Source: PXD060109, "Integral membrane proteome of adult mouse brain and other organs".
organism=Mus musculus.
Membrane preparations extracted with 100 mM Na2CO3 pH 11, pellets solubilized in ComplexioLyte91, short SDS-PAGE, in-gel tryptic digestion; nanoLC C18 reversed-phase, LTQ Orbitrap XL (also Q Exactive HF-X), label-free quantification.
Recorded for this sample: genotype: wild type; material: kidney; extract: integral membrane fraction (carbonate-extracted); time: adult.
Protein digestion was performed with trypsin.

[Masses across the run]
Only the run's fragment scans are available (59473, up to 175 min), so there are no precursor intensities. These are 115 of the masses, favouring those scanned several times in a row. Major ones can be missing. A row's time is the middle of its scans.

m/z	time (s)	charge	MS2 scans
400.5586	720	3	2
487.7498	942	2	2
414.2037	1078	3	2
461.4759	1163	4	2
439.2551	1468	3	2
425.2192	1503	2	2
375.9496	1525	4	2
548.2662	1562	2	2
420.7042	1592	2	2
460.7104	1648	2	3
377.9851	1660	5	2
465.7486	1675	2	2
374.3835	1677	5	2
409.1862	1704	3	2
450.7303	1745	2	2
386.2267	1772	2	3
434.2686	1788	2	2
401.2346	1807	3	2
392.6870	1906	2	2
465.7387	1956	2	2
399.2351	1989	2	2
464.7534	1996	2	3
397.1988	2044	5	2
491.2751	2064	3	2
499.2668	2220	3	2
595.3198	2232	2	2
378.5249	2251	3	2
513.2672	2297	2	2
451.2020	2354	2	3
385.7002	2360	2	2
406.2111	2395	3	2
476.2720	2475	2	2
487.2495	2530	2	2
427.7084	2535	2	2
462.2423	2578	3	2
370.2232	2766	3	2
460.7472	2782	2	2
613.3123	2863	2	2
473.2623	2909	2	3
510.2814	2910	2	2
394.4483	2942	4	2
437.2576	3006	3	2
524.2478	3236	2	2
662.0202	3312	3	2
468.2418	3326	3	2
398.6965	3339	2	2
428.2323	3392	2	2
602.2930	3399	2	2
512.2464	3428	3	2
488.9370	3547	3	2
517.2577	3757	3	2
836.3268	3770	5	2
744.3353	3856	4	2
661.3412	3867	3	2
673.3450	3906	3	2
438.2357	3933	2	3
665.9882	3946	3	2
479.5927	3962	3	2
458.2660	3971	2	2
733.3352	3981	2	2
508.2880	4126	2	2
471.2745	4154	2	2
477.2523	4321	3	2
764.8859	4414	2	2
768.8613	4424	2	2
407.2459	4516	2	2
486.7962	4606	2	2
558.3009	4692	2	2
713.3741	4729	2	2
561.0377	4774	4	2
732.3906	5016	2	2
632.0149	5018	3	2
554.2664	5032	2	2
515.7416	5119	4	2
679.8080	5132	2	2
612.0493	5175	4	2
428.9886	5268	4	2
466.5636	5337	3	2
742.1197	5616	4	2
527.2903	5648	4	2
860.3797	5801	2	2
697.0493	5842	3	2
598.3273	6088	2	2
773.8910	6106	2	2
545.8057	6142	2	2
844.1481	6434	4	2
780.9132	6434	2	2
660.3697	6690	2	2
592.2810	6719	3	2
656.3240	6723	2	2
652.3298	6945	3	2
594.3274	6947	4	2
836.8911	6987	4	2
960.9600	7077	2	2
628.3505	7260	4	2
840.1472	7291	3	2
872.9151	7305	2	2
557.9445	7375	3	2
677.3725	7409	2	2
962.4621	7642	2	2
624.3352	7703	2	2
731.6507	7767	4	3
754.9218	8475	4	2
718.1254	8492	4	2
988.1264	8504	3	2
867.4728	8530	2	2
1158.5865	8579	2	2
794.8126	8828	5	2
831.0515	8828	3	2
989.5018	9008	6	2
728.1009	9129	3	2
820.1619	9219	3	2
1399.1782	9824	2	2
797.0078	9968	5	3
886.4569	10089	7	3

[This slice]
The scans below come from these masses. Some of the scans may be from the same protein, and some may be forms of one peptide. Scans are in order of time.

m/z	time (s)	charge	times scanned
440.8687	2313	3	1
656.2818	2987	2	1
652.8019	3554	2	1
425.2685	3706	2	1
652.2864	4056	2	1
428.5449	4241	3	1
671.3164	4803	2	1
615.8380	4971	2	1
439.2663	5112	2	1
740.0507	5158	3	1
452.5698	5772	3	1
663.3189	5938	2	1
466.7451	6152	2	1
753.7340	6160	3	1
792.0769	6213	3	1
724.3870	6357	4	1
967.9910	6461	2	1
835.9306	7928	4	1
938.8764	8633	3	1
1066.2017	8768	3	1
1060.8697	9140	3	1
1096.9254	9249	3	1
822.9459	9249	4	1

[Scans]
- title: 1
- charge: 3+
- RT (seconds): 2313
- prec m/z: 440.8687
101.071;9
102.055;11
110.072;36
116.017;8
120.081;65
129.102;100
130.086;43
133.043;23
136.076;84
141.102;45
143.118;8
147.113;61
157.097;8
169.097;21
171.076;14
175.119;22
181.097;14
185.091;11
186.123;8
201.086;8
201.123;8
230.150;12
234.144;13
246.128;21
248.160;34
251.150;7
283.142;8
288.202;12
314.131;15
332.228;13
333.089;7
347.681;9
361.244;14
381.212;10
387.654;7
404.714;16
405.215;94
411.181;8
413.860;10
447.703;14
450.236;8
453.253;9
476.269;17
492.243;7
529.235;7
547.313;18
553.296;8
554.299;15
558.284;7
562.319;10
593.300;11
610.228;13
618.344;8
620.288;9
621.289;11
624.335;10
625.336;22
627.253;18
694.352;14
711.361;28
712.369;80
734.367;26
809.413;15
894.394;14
Peak labels:
147.11  y1 +K
248.16  y2 +T
361.24  y3 +I
476.27  y4 +D
547.31  y5 +A
694.35  y6 +M[+15.9949]
347.68  y6^2+
411.18  b3 +C[+57.0215]LH
627.25  b5 +TD
314.13  b5^2+
387.65  b6^2+ +M[+15.9949]
129.10  y1-H2O
130.09  y1-NH3
230.15  y2-H2O
133.04  a1
246.13  a2
110.07  Imm-H
Proposed peptides:
1) C[+57.0215]LHTDM[+15.9949]ADITK, 0.99

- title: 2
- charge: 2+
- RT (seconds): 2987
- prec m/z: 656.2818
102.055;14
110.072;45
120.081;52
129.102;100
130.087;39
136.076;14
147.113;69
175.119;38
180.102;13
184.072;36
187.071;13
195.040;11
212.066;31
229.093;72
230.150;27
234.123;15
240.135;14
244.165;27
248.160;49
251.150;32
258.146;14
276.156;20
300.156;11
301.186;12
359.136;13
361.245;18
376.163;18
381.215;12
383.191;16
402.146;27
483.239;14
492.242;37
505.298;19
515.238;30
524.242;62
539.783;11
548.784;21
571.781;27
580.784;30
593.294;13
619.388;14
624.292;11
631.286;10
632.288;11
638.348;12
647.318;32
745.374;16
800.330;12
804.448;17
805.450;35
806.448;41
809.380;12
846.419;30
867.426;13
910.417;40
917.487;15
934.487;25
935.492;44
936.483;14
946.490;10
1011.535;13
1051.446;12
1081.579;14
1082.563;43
Compared with scan 1, this peptide measures about 9.04 Da lighter. Recurring here: that scan's y1, y2 and y3. Shifted by that mass: that scan's b3 to 402.15.
Peak labels:
147.11  y1 +K
248.16  y2 +T
361.25  y3 +I
910.42  y8
524.24  y9^2+ +H
580.78  y10^2+ +L
402.15  b3 +C[+47.9847]LH
129.10  y1-H2O
130.09  y1-NH3
230.15  y2-H2O
745.37  y7-CH4SO
846.42  y8-CH4SO
492.24  y9-CH4SO^2+
515.24  y9-H2O^2+
548.78  y10-CH4SO^2+
571.78  y10-H2O^2+
300.16  int(ADI)
110.07  Imm-H
Proposed peptides:
1) C[+47.9847]LHTDM[+15.9949]ADITK, 0.90

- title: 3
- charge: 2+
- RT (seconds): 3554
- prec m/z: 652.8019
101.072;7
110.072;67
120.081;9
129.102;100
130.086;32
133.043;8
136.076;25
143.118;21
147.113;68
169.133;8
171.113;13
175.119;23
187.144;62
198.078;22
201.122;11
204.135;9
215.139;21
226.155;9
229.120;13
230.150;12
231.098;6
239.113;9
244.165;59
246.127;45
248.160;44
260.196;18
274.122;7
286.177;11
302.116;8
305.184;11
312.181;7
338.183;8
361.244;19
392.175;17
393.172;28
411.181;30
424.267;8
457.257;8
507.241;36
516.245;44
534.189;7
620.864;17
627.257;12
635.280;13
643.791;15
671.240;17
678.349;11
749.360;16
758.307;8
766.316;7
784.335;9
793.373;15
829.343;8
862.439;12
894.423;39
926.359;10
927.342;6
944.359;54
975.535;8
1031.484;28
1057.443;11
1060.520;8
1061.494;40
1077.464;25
Compared with scan 1, this peptide measures about 16.00 Da lighter. Recurring here: that scan's b3, b5, y1, y2 and y3. Moved by the same mass: that scan's y6 to 678.35.
Peak labels:
147.11  y1 +K
248.16  y2 +T
361.24  y3 +I
678.35  y6 +MAD
793.37  y7 +D
894.42  y8 +T
1031.48  y9 +H
516.25  y9^2+
274.12  b2 +C[+57.0215]L
411.18  b3 +H
627.26  b5 +TD
944.36  b8 +MAD
1057.44  b9 +I
129.10  y1-H2O
130.09  y1-NH3
230.15  y2-H2O
507.24  y9-H2O^2+
393.17  b3-H2O
133.04  a1
246.13  a2
643.79  precursor-H2O^2+
187.14  int(IT-CO)
201.12  int(DI-CO)
215.14  int(IT)
229.12  int(DI)
239.11  int(HT)
110.07  Imm-H
Proposed peptides:
1) C[+57.0215]LHTDMADITK, 0.99

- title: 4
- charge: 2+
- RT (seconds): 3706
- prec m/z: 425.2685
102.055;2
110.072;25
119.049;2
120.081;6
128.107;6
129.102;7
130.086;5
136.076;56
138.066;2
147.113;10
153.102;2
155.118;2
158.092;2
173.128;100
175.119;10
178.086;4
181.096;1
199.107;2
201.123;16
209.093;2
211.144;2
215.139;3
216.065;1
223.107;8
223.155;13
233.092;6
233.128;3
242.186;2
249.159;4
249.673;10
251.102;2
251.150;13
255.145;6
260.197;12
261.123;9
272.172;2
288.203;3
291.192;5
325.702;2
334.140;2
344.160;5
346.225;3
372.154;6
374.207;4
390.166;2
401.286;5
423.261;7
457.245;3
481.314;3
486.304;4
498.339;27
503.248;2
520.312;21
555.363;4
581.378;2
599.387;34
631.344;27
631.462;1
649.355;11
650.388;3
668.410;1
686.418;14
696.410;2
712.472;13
Peak labels:
175.12  y1 +R
272.17  y2 +P
486.30  y4 +TL
599.39  y5 +L
712.47  y6 +L
251.15  b2 +HL
158.09  y1-NH3
255.15  y2-NH3
581.38  y5-H2O
291.19  y5-H2O^2+
346.23  b3-H2O
223.16  a2
110.07  Imm-H
Proposed peptides:
1) HLLTLPR, 0.99

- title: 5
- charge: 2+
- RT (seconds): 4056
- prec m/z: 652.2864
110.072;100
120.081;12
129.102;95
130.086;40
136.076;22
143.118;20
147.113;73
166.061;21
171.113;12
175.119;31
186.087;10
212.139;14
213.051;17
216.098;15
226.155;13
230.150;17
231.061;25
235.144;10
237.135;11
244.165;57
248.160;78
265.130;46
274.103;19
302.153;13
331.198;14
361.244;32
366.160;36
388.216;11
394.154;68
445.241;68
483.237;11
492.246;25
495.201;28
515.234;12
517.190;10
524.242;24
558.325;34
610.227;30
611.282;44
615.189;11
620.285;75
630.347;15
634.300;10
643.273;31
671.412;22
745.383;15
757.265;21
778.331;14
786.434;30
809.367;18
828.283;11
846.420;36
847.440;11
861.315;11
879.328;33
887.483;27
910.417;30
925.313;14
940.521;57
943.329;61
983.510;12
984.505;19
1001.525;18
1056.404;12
Relative to scan 1, the neutral mass is about 17.03 Da lighter. The peaks in common include scan 1's y1, y2 and y3. Shifted by that mass: that scan's b3 to 394.15, b5 to 610.23.
Peak labels:
147.11  y1 +K
248.16  y2 +T
361.24  y3 +I
809.37  y7
910.42  y8 +T
524.24  y9^2+ +H
394.15  b3 +C[+39.9949]LH
495.20  b4 +T
610.23  b5 +D
757.27  b6 +M[+15.9949]
943.33  b8 +AD
1056.40  b9 +I
129.10  y1-H2O
130.09  y1-NH3
230.15  y2-H2O
630.35  y6-CH4SO
846.42  y8-CH4SO
492.25  y9-CH4SO^2+
515.23  y9-H2O^2+
879.33  b8-CH4SO
925.31  b8-H2O
366.16  a3
620.29  precursor-CH4SO^2+
110.07  Imm-H
Proposed peptides:
1) C[+39.9949]LHTDM[+15.9949]ADITK, 0.75

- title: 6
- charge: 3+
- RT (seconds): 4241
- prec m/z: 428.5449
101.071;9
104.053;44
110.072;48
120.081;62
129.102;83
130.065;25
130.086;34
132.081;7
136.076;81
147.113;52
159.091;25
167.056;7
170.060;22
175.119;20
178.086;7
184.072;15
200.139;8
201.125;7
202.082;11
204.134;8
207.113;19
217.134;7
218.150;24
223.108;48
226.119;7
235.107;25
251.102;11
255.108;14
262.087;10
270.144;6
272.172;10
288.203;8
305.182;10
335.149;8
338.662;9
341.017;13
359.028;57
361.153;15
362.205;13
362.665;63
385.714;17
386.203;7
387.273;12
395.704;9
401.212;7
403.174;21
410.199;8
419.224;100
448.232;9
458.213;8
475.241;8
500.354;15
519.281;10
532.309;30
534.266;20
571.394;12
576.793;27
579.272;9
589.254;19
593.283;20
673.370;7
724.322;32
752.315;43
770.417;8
Peak labels:
147.11  y1 +K
218.15  y2 +A
305.18  y3 +S
362.21  y4 +G
419.22  y5 +G
532.31  y6 +L
519.28  y9^2+ +RWY
576.79  y10^2+ +D
403.17  b3 +MDR
589.25  b4 +W
752.32  b5 +Y
129.10  y1-H2O
130.09  y1-NH3
200.14  y2-H2O
201.13  y2-NH3
401.21  y5-H2O
724.32  a5
184.07  int(GGS-H2O)
202.08  int(GGS)
458.21  int(DRW)
104.05  Imm-M
136.08  Imm-Y
159.09  Imm-W
Proposed peptides:
1) MDRWYLGGSAK, 0.99

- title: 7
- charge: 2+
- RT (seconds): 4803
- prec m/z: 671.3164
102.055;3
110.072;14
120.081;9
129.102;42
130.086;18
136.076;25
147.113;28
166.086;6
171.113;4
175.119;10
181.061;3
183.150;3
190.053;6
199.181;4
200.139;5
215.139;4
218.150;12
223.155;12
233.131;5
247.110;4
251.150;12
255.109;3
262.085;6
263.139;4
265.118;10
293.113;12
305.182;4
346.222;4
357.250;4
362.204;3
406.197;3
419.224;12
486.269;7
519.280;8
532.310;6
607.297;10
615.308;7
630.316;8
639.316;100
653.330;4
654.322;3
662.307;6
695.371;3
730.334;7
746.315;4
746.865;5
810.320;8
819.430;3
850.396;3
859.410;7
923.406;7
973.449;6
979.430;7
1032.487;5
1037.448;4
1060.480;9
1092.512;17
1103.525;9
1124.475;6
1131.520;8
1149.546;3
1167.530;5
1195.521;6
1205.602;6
Against scan 6, this peptide measures about 58.01 Da heavier. The peaks in common include that scan's y1, y2, y3, y4, y5, y6 and y9^2+. Moved by the same mass: that scan's b5 to 810.32.
Peak labels:
147.11  y1 +K
218.15  y2 +A
305.18  y3 +S
362.20  y4 +G
419.22  y5 +G
532.31  y6 +L
695.37  y7 +Y
519.28  y9^2+ +RW
190.05  b1 +[+42.0106]-M[+15.9949]
810.32  b5
923.41  b6 +L
1037.45  b8 +GG
1124.48  b9 +S
1195.52  b10 +A
129.10  y1-H2O
130.09  y1-NH3
200.14  y2-H2O
859.41  b6-CH4SO
973.45  b8-CH4SO
1060.48  b9-CH4SO
1131.52  b10-CH4SO
1167.53  a10
639.32  precursor-CH4SO^2+
662.31  precursor-H2O^2+
136.08  Imm-Y
Proposed peptides:
1) [+42.0106]-M[+15.9949]DRWYLGGSAK, 0.99

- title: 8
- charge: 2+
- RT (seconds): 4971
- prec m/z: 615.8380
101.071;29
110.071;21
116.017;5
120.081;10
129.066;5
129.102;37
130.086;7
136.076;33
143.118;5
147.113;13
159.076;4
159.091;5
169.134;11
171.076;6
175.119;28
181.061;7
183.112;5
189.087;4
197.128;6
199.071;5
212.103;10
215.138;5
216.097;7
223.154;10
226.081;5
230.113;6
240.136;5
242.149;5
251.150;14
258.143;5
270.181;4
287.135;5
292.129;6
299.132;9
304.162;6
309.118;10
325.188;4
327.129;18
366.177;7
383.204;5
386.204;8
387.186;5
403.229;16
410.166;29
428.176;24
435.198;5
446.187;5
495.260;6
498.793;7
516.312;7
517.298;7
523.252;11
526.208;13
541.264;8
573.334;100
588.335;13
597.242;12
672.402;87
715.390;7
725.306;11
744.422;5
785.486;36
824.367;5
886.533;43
Peak labels:
175.12  y1 +R
304.16  y2 +E
403.23  y3 +V
516.31  y4 +I
573.33  y5 +G
672.40  y6 +V
785.49  y7 +L
886.53  y8 +T
446.19  b4
287.14  y2-NH3
386.20  y3-NH3
498.79  y9-H2O^2+
199.07  b2-H2O
327.13  b3-H2O
428.18  b4-H2O
541.26  b5-H2O
189.09  a2
197.13  int(TL-H2O)
212.10  int(QT-H2O)
215.14  int(TL)
216.10  int(SQ)
230.11  int(QT)
270.18  int(LVG)
101.07  Imm-Q
Proposed peptides:
1) ESQTLVGIVER, 0.99
Probable co-eluting peptide: HIDC[+57.0215]AQVYQNEKEVGVALQEK/4 at m/z 615.31, with y1 147.11, b2 251.15, b3 366.18, y4 517.30, b4 526.21, y5 588.34, b5 597.24, b6 725.31, y7 744.42, b7 824.37

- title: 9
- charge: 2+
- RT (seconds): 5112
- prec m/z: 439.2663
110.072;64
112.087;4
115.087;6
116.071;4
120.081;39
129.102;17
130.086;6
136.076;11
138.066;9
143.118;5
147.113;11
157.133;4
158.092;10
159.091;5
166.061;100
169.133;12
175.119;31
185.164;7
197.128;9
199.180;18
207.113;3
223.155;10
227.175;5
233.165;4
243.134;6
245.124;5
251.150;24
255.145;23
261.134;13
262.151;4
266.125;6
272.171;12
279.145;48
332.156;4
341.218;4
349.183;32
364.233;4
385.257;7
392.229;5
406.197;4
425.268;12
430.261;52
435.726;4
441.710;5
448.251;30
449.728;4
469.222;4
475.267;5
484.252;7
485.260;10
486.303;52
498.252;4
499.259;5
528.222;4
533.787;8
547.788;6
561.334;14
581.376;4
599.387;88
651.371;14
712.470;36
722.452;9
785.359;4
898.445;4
Relative to scan 4, the neutral mass is about 28.00 Da heavier. The peaks in common include scan 4's y1, y2, y4, y5 and y6. Shifted by that mass: that scan's b2 to 279.15.
Peak labels:
175.12  y1 +R
272.17  y2 +P
385.26  y3 +L
486.30  y4 +T
599.39  y5 +L
712.47  y6 +L
166.06  b1 +[+27.9949]-H
279.15  b2 +L
392.23  b3 +L
158.09  y1-NH3
255.15  y2-NH3
581.38  y5-H2O
261.13  b2-H2O
475.27  b4-H2O
138.07  a1
251.15  a2
364.23  a3
430.26  precursor-H2O^2+
199.18  int(LL-CO)
227.18  int(LL)
110.07  Imm-H
112.09  Imm-R-NH3
Proposed peptides:
1) [+27.9949]-HLLTLPR, 0.90

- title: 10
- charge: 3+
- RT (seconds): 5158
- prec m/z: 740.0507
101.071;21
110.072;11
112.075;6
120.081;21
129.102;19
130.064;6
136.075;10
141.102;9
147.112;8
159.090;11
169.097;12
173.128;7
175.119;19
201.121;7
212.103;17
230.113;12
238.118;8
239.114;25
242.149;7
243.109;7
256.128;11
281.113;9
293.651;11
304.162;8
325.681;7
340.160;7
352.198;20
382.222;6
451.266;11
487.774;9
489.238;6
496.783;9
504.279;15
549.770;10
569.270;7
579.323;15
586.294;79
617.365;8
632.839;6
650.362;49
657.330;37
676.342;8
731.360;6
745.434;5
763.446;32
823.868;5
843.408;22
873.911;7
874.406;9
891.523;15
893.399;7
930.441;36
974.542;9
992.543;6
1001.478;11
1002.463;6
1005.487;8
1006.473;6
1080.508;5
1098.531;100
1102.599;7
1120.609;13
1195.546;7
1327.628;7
Peak labels:
175.12  y1 +R
304.16  y2 +E
489.24  y4 +GQ
586.29  y5 +P
293.65  y5^2+
657.33  y6 +A
843.41  y7 +W
930.44  y8 +S
1001.48  y9 +A
1098.53  y10 +P
549.77  y10^2+
1327.63  y12 +TQ
239.11  b2 +TH
352.20  b3 +L
451.27  b4 +V
579.32  b5 +Q
650.36  b6 +A
325.68  b6^2+
763.45  b7 +L
382.22  b7^2+
992.54  b9 +QT
496.78  b9^2+
1120.61  b10 +Q
569.27  y5-NH3
1080.51  y10-H2O
745.43  b7-H2O
974.54  b9-H2O
487.77  b9-H2O^2+
1102.60  b10-H2O
141.10  int(PA-CO)
169.10  int(PA)
212.10  int(QT-H2O)
230.11  int(QT)
238.12  int(PAS-H2O)
242.15  int(LQ)
256.13  int(PAS)
101.07  Imm-Q
110.07  Imm-H
159.09  Imm-W
Proposed peptides:
1) THLVQALQTQPASWAPGQER, 0.99

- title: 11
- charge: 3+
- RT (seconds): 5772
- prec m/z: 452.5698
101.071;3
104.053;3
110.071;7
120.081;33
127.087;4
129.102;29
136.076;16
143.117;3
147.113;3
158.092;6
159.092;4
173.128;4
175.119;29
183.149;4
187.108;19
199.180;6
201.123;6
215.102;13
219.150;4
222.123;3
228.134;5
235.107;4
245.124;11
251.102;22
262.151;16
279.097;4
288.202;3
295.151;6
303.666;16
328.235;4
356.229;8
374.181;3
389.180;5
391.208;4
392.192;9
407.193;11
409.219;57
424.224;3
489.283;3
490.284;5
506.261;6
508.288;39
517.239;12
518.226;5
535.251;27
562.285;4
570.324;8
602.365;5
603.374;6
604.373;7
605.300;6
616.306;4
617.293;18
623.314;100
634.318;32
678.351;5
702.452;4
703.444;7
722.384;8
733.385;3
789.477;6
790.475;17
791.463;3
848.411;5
Peak labels:
175.12  y1 +R
262.15  y2 +S
409.22  y3 +F
508.29  y4 +V
623.31  y5 +D
722.38  y6 +V
279.10  b2 +DY
407.19  b3 +K
535.25  b4 +Q
634.32  b5 +V
733.39  b6 +V
848.41  b7 +D
158.09  y1-NH3
245.12  y2-NH3
391.21  y3-H2O
392.19  y3-NH3
605.30  y5-H2O
389.18  b3-H2O
517.24  b4-H2O
518.23  b4-NH3
616.31  b5-H2O
617.29  b5-NH3
251.10  a2
678.35  precursor^2+
187.11  int(VD-CO)
215.10  int(VD)
228.13  int(QV)
235.11  int(FS)
356.23  int(KQV)
101.07  Imm-Q
120.08  Imm-F
136.08  Imm-Y
Proposed peptides:
1) DYKQVVDVFSR, 0.99

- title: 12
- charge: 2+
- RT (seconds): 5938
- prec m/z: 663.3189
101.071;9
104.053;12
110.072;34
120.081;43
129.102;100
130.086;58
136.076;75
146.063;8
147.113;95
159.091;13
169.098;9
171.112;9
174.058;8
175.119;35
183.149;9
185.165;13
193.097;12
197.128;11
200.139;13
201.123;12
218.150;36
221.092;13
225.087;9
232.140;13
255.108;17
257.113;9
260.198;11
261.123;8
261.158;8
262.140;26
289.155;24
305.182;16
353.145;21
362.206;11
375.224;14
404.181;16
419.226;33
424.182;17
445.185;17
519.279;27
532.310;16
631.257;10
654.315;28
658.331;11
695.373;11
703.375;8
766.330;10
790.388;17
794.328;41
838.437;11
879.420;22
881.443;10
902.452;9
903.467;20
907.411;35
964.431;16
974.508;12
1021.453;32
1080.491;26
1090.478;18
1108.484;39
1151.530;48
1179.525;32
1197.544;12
Against scan 7, this peptide measures about 16.00 Da lighter. Recurring here: that scan's y1, y2, y3, y4, y5, y6, y7 and y9^2+. Moved by the same mass: that scan's b1 to 174.06, b5 to 794.33, b6 to 907.41, b8 to 1021.45, b9 to 1108.48.
Peak labels:
147.11  y1 +K
218.15  y2 +A
305.18  y3 +S
362.21  y4 +G
419.23  y5 +G
532.31  y6 +L
695.37  y7 +Y
881.44  y8 +W
519.28  y9^2+ +R
174.06  b1 +[+42.0106]-M
445.19  b3 +DR
631.26  b4 +W
794.33  b5 +Y
907.41  b6 +L
964.43  b7 +G
1021.45  b8 +G
1108.48  b9 +S
1179.53  b10 +A
129.10  y1-H2O
130.09  y1-NH3
200.14  y2-H2O
201.12  y2-NH3
1090.48  b9-H2O
146.06  a1
766.33  a5
879.42  a6
1080.49  a9
1151.53  a10
654.32  precursor-H2O^2+
171.11  int(LG)
104.05  Imm-M
136.08  Imm-Y
159.09  Imm-W
Proposed peptides:
1) [+42.0106]-MDRWYLGGSAK, 0.99

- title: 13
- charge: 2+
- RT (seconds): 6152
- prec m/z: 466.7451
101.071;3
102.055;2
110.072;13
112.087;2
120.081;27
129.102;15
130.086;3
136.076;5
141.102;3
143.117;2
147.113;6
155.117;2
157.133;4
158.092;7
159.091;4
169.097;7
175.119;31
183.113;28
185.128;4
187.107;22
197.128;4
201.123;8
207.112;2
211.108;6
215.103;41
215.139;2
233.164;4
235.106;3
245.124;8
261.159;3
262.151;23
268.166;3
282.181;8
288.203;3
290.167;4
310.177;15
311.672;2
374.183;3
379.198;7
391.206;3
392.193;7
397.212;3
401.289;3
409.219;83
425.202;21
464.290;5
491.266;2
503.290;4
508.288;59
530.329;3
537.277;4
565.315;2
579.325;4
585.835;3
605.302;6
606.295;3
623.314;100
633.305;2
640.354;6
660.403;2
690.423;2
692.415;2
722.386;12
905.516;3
Compared with scan 11, this peptide measures about 423.21 Da lighter. Shared peaks include scan 11's y1, y2, y3, y4, y5 and y6. Shifted by that mass: scan 11's b5 to 211.11 (b2 here), b6 to 310.18 (b3 here), b7 to 425.20 (b4 here).
Peak labels:
175.12  y1 +R
262.15  y2 +S
409.22  y3 +F
508.29  y4 +V
623.31  y5 +D
722.39  y6 +V
211.11  b2 +[-17.0265]-QV
310.18  b3 +V
425.20  b4 +D
158.09  y1-NH3
245.12  y2-NH3
391.21  y3-H2O
392.19  y3-NH3
491.27  y4-NH3
605.30  y5-H2O
606.30  y5-NH3
183.11  a2
282.18  a3
187.11  int(VD-CO)
207.11  int(FS-CO)
215.10  int(VD)
235.11  int(FS)
101.07  Imm-Q
112.09  Imm-R-NH3
120.08  Imm-F
Proposed peptides:
1) [-17.0265]-QVVDVFSR, 0.99

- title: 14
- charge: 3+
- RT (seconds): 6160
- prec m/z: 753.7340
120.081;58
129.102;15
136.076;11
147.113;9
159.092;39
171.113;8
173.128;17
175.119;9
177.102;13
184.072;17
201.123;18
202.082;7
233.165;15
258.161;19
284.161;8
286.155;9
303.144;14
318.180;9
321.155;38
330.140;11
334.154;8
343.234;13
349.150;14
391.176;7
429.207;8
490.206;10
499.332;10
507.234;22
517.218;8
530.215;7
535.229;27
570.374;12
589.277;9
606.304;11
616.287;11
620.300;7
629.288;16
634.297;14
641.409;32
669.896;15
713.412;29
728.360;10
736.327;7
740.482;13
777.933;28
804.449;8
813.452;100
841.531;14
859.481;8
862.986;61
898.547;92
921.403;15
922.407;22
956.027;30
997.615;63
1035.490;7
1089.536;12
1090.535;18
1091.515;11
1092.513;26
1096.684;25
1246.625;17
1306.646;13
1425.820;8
Peak labels:
147.11  y1 +K
343.23  y3 +PV
499.33  y4 +R
570.37  y5 +A
641.41  y6 +A
740.48  y7 +V
841.53  y8 +T
898.55  y9 +G
997.62  y10 +V
1096.68  y11 +V
669.90  y14^2+ +GGQ
1425.82  y15 +S
713.41  y15^2+
777.93  y16^2+ +E
813.45  y17^2+ +A
862.99  y18^2+ +V
956.03  y19^2+ +W
202.08  b3 +GSG
349.15  b4 +F
535.23  b5 +W
634.30  b6 +V
921.40  b9 +AES
129.10  y1-H2O
804.45  y17-H2O^2+
184.07  b3-H2O
517.22  b5-H2O
616.29  b6-H2O
321.16  a4
507.23  a5
606.30  a6
171.11  int(VA)
173.13  int(TV-CO)
201.12  int(TV)
258.16  int(WV-CO)
286.16  int(WV)
330.14  int(SGGQ)
334.15  int(FW)
391.18  int(GFW)
120.08  Imm-F
159.09  Imm-W
Proposed peptides:
1) GSGFWVAESGGQVVGTVAARPVK, 0.99

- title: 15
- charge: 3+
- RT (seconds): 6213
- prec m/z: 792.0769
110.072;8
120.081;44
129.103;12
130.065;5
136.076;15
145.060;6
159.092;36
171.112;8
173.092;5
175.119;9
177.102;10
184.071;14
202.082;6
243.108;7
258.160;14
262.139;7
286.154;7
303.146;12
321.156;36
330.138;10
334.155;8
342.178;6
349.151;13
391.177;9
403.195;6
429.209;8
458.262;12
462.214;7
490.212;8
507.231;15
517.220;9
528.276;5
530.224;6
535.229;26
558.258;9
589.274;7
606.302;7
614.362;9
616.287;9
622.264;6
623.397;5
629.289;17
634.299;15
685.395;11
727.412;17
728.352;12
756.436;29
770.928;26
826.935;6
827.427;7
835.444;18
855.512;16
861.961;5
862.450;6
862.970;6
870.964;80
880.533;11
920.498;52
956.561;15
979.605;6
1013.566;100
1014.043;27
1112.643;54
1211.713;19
Against scan 14, the neutral mass is about 115.03 Da heavier. Recurring here: scan 14's b3, b4, b5 and b6. Moved by the same mass: scan 14's y1 to 262.14 (y2 here), y3 to 458.26 (y4 here), y4 to 614.36 (y5 here), y5 to 685.40 (y6 here), y6 to 756.44 (y7 here).
Peak labels:
262.14  y2 +KD
458.26  y4 +PV
614.36  y5 +R
685.40  y6 +A
756.44  y7 +A
855.51  y8 +V
956.56  y9 +T
1013.57  y10 +G
1112.64  y11 +V
1211.71  y12 +V
727.41  y15^2+ +GGQ
770.93  y16^2+ +S
835.44  y17^2+ +E
870.96  y18^2+ +A
920.50  y19^2+ +V
145.06  b2 +GS
202.08  b3 +G
349.15  b4 +F
535.23  b5 +W
634.30  b6 +V
826.94  y17-NH3^2+
861.96  y18-H2O^2+
862.45  y18-NH3^2+
184.07  b3-H2O
517.22  b5-H2O
616.29  b6-H2O
321.16  a4
606.30  a6
171.11  int(VA)
243.11  int(GGQ)
258.16  int(WV-CO)
286.15  int(WV)
330.14  int(SGGQ)
334.16  int(FW)
342.18  int(GGQV)
391.18  int(GFW)
120.08  Imm-F
159.09  Imm-W
Proposed peptides:
1) GSGFWVAESGGQVVGTVAARPVKD, 0.99

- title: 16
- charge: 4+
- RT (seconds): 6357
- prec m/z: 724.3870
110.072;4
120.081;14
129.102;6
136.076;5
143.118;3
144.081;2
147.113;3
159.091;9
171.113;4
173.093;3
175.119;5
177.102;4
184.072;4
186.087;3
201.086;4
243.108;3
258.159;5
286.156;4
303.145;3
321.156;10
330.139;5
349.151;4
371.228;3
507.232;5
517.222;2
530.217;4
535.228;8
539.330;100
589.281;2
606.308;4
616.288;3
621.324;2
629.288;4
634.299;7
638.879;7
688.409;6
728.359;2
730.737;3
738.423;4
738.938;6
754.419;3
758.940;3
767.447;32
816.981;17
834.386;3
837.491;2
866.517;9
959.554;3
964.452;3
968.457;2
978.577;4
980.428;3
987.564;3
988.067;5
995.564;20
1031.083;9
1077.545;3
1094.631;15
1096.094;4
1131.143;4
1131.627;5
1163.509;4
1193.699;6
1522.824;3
Against scan 15, this peptide measures about 520.31 Da heavier. Recurring here: that scan's b4, b5 and b6. Moved by the same mass, divided by the ion's charge: scan 15's y4 to 978.58 (y9 here), y15^2+ to 987.56 (y20^2+ here), y16^2+ to 1031.08 (y21^2+ here).
Peak labels:
175.12  y1 +R
539.33  y5
978.58  y9
638.88  y12^2+ +AAR
688.41  y13^2+ +V
738.94  y14^2+ +T
767.45  y15^2+ +G
816.98  y16^2+ +V
866.52  y17^2+ +V
987.56  y20^2+ +GGQ
1031.08  y21^2+ +S
730.74  y22^3+ +E
754.42  y23^3+ +A
349.15  b4
535.23  b5 +W
634.30  b6 +V
834.39  b8 +AE
1163.51  b12
758.94  y15-NH3^2+
184.07  b3-H2O
517.22  b5-H2O
616.29  b6-H2O
321.16  a4
507.23  a5
143.12  int(VA-CO)
171.11  int(VA)
173.09  int(AE-CO)
186.09  int(GQ)
201.09  int(AE)
243.11  int(GGQ)
258.16  int(WV-CO)
286.16  int(WV)
330.14  int(SGGQ)
120.08  Imm-F
159.09  Imm-W
988.07  y20^2+ isotope
Proposed peptides:
1) GSGFWVAESGGQVVGTVAARPVKDPPLGR, 0.99

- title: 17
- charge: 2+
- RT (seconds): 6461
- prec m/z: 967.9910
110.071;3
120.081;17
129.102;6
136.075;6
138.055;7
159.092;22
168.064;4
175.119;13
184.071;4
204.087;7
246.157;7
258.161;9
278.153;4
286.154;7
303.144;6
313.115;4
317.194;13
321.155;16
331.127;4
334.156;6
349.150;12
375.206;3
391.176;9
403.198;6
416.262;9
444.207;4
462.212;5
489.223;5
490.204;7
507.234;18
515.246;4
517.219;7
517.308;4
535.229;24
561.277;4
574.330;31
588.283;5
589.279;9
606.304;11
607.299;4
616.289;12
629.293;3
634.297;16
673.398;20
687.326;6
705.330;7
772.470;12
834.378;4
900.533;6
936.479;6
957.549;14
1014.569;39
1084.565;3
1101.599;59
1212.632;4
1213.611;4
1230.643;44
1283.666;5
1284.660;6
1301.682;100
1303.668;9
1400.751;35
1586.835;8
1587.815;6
Against scan 14, this peptide measures about 324.21 Da lighter. Shared peaks include scan 14's b4, b5 and b6. Shifted by that mass: that scan's y4 to 175.12 (y1 here), y5 to 246.16 (y2 here), y6 to 317.19 (y3 here), y7 to 416.26 (y4 here), y8 to 517.31 (y5 here).
Peak labels:
175.12  y1 +R
246.16  y2 +A
317.19  y3 +A
416.26  y4 +V
517.31  y5 +T
574.33  y6 +G
673.40  y7 +V
772.47  y8 +V
900.53  y9 +Q
957.55  y10 +G
1014.57  y11 +G
1101.60  y12 +S
1230.64  y13 +E
1301.68  y14 +A
1400.75  y15 +V
1586.84  y16 +W
349.15  b4
535.23  b5 +W
634.30  b6 +V
705.33  b7 +A
834.38  b8 +E
1084.57  y12-NH3
1212.63  y13-H2O
1213.61  y13-NH3
1283.67  y14-H2O
1284.66  y14-NH3
184.07  b3-H2O
517.22  b5-H2O
616.29  b6-H2O
687.33  b7-H2O
321.16  a4
507.23  a5
606.30  a6
258.16  int(WV-CO)
286.15  int(WV)
331.13  int(ESGG)
334.16  int(FW)
391.18  int(GFW)
120.08  Imm-F
159.09  Imm-W
Proposed peptides:
1) GSGFWVAESGGQVVGTVAAR, 0.99

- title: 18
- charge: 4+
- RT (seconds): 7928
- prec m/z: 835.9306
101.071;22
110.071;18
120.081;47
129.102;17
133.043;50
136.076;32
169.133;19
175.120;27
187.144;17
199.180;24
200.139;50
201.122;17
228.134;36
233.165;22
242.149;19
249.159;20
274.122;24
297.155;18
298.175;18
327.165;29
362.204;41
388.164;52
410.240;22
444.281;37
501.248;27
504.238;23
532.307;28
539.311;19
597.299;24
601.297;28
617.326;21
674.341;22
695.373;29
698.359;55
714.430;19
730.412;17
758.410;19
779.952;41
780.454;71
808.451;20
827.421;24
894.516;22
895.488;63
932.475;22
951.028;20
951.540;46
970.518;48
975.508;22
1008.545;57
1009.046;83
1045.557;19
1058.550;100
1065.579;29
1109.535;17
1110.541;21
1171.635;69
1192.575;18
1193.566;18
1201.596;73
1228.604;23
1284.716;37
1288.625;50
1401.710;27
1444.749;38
Peak labels:
175.12  y1 +R
674.34  y5
975.51  y8 +TSL
1201.60  y10 +PE
601.30  y10^2+
1288.63  y11 +S
970.52  y17^2+
504.24  b4
617.33  b5 +I
730.41  b6 +L
1401.71  b13
233.17  a2
242.15  int(LAG)
298.18  int(PVT)
327.17  int(PTQ)
101.07  Imm-Q
110.07  Imm-H
120.08  Imm-F
133.04  Imm-C(cam)
136.08  Imm-Y
Proposed peptides:
1) FLQDILAGGC[+57.0215]PTQPVTLQLSPETSLYQAHR, 0.90

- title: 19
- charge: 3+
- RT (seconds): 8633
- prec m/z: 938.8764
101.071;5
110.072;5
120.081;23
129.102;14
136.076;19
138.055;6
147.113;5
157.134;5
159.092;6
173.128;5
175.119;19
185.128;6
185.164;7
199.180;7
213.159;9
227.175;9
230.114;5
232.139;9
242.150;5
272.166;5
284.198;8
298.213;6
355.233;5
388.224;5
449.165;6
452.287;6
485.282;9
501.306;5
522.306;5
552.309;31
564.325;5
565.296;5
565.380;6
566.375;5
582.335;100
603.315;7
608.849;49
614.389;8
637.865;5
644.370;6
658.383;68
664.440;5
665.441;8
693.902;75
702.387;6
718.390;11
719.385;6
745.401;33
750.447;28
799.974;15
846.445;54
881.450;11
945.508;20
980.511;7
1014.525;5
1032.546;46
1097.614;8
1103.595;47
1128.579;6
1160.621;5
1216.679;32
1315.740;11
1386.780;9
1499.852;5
Peak labels:
175.12  y1 +R
232.14  y2 +G
388.22  y4 +GV
485.28  y5 +P
582.34  y6 +P
745.40  y7 +Y
846.45  y8 +T
945.51  y9 +V
1032.55  y10 +S
1499.85  y15
227.18  b2 +LL
298.21  b3 +A
614.39  b6 +TSK
1103.60  b11
552.31  b11^2+
1216.68  b12 +L
608.85  b12^2+
1315.74  b13 +V
658.38  b13^2+
1386.78  b14 +A
693.90  b14^2+
750.45  b15^2+ +L
799.97  b16^2+ +V
1014.53  y10-H2O
199.18  a2
157.13  int(LA-CO)
185.13  int(LA)
185.16  int(LV-CO)
213.16  int(LV)
284.20  int(ALV)
355.23  int(AALV)
603.32  int(PSYAAL)
136.08  Imm-Y
Proposed peptides:
1) LLATSKPSYAALVALVLASVTYPPGVGR, 0.99

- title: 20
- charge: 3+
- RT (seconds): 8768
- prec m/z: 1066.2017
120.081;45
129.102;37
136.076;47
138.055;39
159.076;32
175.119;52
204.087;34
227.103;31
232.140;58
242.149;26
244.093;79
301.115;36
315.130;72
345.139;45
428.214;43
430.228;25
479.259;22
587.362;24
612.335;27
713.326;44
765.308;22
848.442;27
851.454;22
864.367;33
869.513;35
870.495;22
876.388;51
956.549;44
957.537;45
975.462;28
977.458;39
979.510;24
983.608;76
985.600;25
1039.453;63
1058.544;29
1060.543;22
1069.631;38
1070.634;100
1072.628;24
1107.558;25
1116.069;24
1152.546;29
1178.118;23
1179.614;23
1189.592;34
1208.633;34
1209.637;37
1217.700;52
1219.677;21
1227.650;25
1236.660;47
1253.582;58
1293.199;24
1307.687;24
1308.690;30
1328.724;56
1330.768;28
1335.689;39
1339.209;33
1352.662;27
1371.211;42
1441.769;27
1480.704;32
Peak labels:
479.26  y4
713.33  y6 +SM[+15.9949]
876.39  y7 +Y
1039.45  y8 +Y
1152.55  y9 +L
1253.58  y10 +T
1352.66  y11 +V
1480.70  y13 +GA
244.09  b2 +DQ
301.12  b3 +G
765.31  b7
864.37  b8 +V
977.46  b9 +L
129.10  y1-H2O
975.46  y8-CH4SO
1189.59  y10-CH4SO
120.08  Imm-F
136.08  Imm-Y
Proposed peptides:
1) DQGYSDVVLVTGLLQQGAVTLYYSM[+15.9949]GFQK, 0.90

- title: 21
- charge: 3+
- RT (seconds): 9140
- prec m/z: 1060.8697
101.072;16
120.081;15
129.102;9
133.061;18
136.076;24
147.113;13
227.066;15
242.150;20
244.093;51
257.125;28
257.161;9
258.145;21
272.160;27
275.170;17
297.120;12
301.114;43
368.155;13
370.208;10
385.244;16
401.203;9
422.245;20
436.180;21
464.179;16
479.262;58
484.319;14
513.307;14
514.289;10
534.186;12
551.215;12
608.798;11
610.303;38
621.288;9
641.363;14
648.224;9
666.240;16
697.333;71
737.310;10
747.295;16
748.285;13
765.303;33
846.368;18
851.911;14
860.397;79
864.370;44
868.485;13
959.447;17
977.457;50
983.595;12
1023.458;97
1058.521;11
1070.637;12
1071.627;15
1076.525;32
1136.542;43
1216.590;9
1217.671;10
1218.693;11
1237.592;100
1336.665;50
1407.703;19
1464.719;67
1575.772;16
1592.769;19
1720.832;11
Relative to scan 20, this peptide measures about 16.00 Da lighter. Shared peaks include that scan's b2, b3, b7, b8, b9 and y4. Shifted by that mass: scan 20's y6 to 697.33, y7 to 860.40, y8 to 1023.46, y9 to 1136.54, y10 to 1237.59.
Peak labels:
147.11  y1 +K
275.17  y2 +Q
422.25  y3 +F
479.26  y4 +G
610.30  y5 +M
697.33  y6 +S
860.40  y7 +Y
1023.46  y8 +Y
1136.54  y9 +L
1237.59  y10 +T
1336.67  y11 +V
1407.70  y12 +A
1464.72  y13 +G
1592.77  y14 +Q
1720.83  y15 +Q
244.09  b2 +DQ
301.11  b3 +G
464.18  b4 +Y
551.22  b5 +S
666.24  b6 +D
765.30  b7 +V
864.37  b8 +V
977.46  b9 +L
1076.53  b10 +V
129.10  y1-H2O
257.16  y2-H2O
258.15  y2-NH3
851.91  y15-H2O^2+
227.07  b2-NH3
534.19  b5-NH3
648.22  b6-H2O
747.30  b7-H2O
748.29  b7-NH3
846.37  b8-H2O
959.45  b9-H2O
1058.52  b10-H2O
1216.59  b12-H2O
436.18  a4
737.31  a7
242.15  int(LQ)
257.13  int(QQ)
272.16  int(TGL)
370.21  int(LQQ)
385.24  int(TGLL)
401.20  int(SDVV)
101.07  Imm-Q
120.08  Imm-F
136.08  Imm-Y
Proposed peptides:
1) DQGYSDVVLVTGLLQQGAVTLYYSMGFQK, 0.99

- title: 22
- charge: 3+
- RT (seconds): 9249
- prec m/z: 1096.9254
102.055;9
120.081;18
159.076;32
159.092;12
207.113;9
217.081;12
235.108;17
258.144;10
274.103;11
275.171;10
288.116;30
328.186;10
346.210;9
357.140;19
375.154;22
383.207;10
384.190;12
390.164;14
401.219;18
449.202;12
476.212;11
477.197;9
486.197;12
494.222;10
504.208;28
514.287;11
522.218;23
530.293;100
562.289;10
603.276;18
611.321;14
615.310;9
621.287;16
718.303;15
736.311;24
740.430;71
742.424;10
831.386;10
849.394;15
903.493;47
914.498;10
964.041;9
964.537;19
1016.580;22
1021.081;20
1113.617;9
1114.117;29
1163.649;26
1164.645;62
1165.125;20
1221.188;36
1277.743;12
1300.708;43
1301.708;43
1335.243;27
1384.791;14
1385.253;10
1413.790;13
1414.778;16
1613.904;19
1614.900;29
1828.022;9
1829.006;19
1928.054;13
Peak labels:
275.17  y2 +QK
346.21  y3 +A
530.29  y5 +PS
740.43  y7 +PL
903.49  y8 +Y
1016.58  y9 +I
1163.65  y10 +F
1300.71  y11 +H
1413.79  y12 +I
1613.90  y14 +SL
1828.02  y16 +DV
914.50  y16^2+
964.04  y17^2+ +V
1113.62  y19^2+ +WL
159.08  b2 +TG
288.12  b3 +E
375.15  b4 +S
522.22  b5 +F
621.29  b6 +V
736.31  b7 +D
849.39  b8 +I
258.14  y2-NH3
357.14  b4-H2O
504.21  b5-H2O
603.28  b6-H2O
718.30  b7-H2O
831.39  b8-H2O
494.22  a5
207.11  int(SF-CO)
217.08  int(ES)
235.11  int(SF)
274.10  int(GES)
328.19  int(VDI)
383.21  int(LTW-H2O)
384.19  int(PSAQ)
401.22  int(LTW)
449.20  int(SFVD)
102.06  Imm-E
120.08  Imm-F
159.09  Imm-W
964.54  y17^2+ isotope
1301.71  y11 isotope
1614.90  y14 isotope
Proposed peptides:
1) TGESFVDILTWLVDVSLIHFIYPLPSAQK, 0.99

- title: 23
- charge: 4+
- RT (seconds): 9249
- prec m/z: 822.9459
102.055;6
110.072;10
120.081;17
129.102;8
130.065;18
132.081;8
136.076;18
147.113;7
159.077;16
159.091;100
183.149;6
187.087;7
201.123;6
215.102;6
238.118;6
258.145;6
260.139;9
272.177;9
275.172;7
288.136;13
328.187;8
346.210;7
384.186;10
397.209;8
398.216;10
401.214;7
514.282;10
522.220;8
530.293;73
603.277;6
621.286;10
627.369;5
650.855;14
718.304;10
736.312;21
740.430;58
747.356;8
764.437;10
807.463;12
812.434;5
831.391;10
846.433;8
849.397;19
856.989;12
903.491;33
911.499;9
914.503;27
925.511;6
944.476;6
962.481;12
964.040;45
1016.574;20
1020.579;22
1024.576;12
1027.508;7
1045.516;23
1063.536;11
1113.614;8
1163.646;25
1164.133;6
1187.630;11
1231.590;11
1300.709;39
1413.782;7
The same neutral mass as scan 22, at another charge and at about the same time. Recurring here: that scan's y8, y9, y10, y11, y12, y16^2+, y17^2+ and y19^2+.
Peak labels:
147.11  y1 +K
275.17  y2 +Q
346.21  y3 +A
530.29  y5 +PS
740.43  y7 +PL
903.49  y8 +Y
1016.57  y9 +I
1163.65  y10 +F
1300.71  y11 +H
650.86  y11^2+
1413.78  y12 +I
807.46  y14^2+ +SL
856.99  y15^2+ +V
914.50  y16^2+ +D
964.04  y17^2+ +V
1020.58  y18^2+ +L
1113.61  y19^2+ +W
1164.13  y20^2+ +T
159.08  b2 +TG
522.22  b5 +ESF
621.29  b6 +V
736.31  b7 +D
849.40  b8 +I
962.48  b9 +L
1063.54  b10 +T
129.10  y1-H2O
258.15  y2-NH3
603.28  b6-H2O
718.30  b7-H2O
831.39  b8-H2O
944.48  b9-H2O
1045.52  b10-H2O
1231.59  b11-H2O
201.12  int(SL)
215.10  int(VD)
260.14  int(TW-CO)
288.14  int(TW)
328.19  int(VDI)
384.19  int(PSAQ)
398.22  int(IHF)
102.06  Imm-E
110.07  Imm-H
120.08  Imm-F
136.08  Imm-Y
159.09  Imm-W
Proposed peptides:
1) TGESFVDILTWLVDVSLIHFIYPLPSAQK, 0.99

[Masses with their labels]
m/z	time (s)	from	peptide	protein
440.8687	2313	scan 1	C[+57.0215]LHTDM[+15.9949]ADITK	Nat8
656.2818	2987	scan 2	C[+47.9847]LHTDM[+15.9949]ADITK	Nat8
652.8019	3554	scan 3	C[+57.0215]LHTDMADITK	Nat8
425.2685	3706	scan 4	HLLTLPR	Nat8
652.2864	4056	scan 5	C[+39.9949]LHTDM[+15.9949]ADITK (uncertain)	Nat8, if the peptide is right
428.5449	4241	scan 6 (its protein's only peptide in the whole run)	MDRWYLGGSAK	Fxyd2 (or a close relative) (rests on one peptide)
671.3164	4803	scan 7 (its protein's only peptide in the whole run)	[+42.0106]-M[+15.9949]DRWYLGGSAK	Fxyd2 (or a close relative) (rests on one peptide)
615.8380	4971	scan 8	ESQTLVGIVER	Clcnka
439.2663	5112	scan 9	[+27.9949]-HLLTLPR	Nat8
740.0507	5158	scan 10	THLVQALQTQPASWAPGQER	Clcnka
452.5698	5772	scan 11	DYKQVVDVFSR	Nat8
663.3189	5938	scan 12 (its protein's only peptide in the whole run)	[+42.0106]-MDRWYLGGSAK	Fxyd2 (or a close relative) (rests on one peptide)
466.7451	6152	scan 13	[-17.0265]-QVVDVFSR	Nat8
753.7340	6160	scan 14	GSGFWVAESGGQVVGTVAARPVK	Nat8
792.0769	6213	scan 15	GSGFWVAESGGQVVGTVAARPVKD	Nat8
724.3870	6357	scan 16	GSGFWVAESGGQVVGTVAARPVKDPPLGR	Nat8
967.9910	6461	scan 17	GSGFWVAESGGQVVGTVAAR	Nat8
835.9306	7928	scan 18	FLQDILAGGC[+57.0215]PTQPVTLQLSPETSLYQAHR	Clcnka
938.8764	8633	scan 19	LLATSKPSYAALVALVLASVTYPPGVGR	Clcnka
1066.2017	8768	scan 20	DQGYSDVVLVTGLLQQGAVTLYYSM[+15.9949]GFQK	Nat8
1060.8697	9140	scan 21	DQGYSDVVLVTGLLQQGAVTLYYSMGFQK	Nat8
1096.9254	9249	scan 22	TGESFVDILTWLVDVSLIHFIYPLPSAQK	Nat8
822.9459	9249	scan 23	TGESFVDILTWLVDVSLIHFIYPLPSAQK	Nat8

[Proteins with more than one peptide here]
- Scans 1, 2, 3, 4, 9, 11, 13, 14, 15, 16, 17, 20, 21, 22 and 23: 10 peptides of N-acetyltransferase 8 (Nat8, Q9JIY7). These scans cover residues 13-23, 35-41, 89-99, 106-134 and 167-224 of its 227 residues. Scan 5 may belong here too.
- Scans 8, 10, 18 and 19: 4 peptides of Chloride channel protein ClC-Ka (Clcnka, Q9WUB7). These scans cover residues 319-346 and 586-646 of its 687 residues.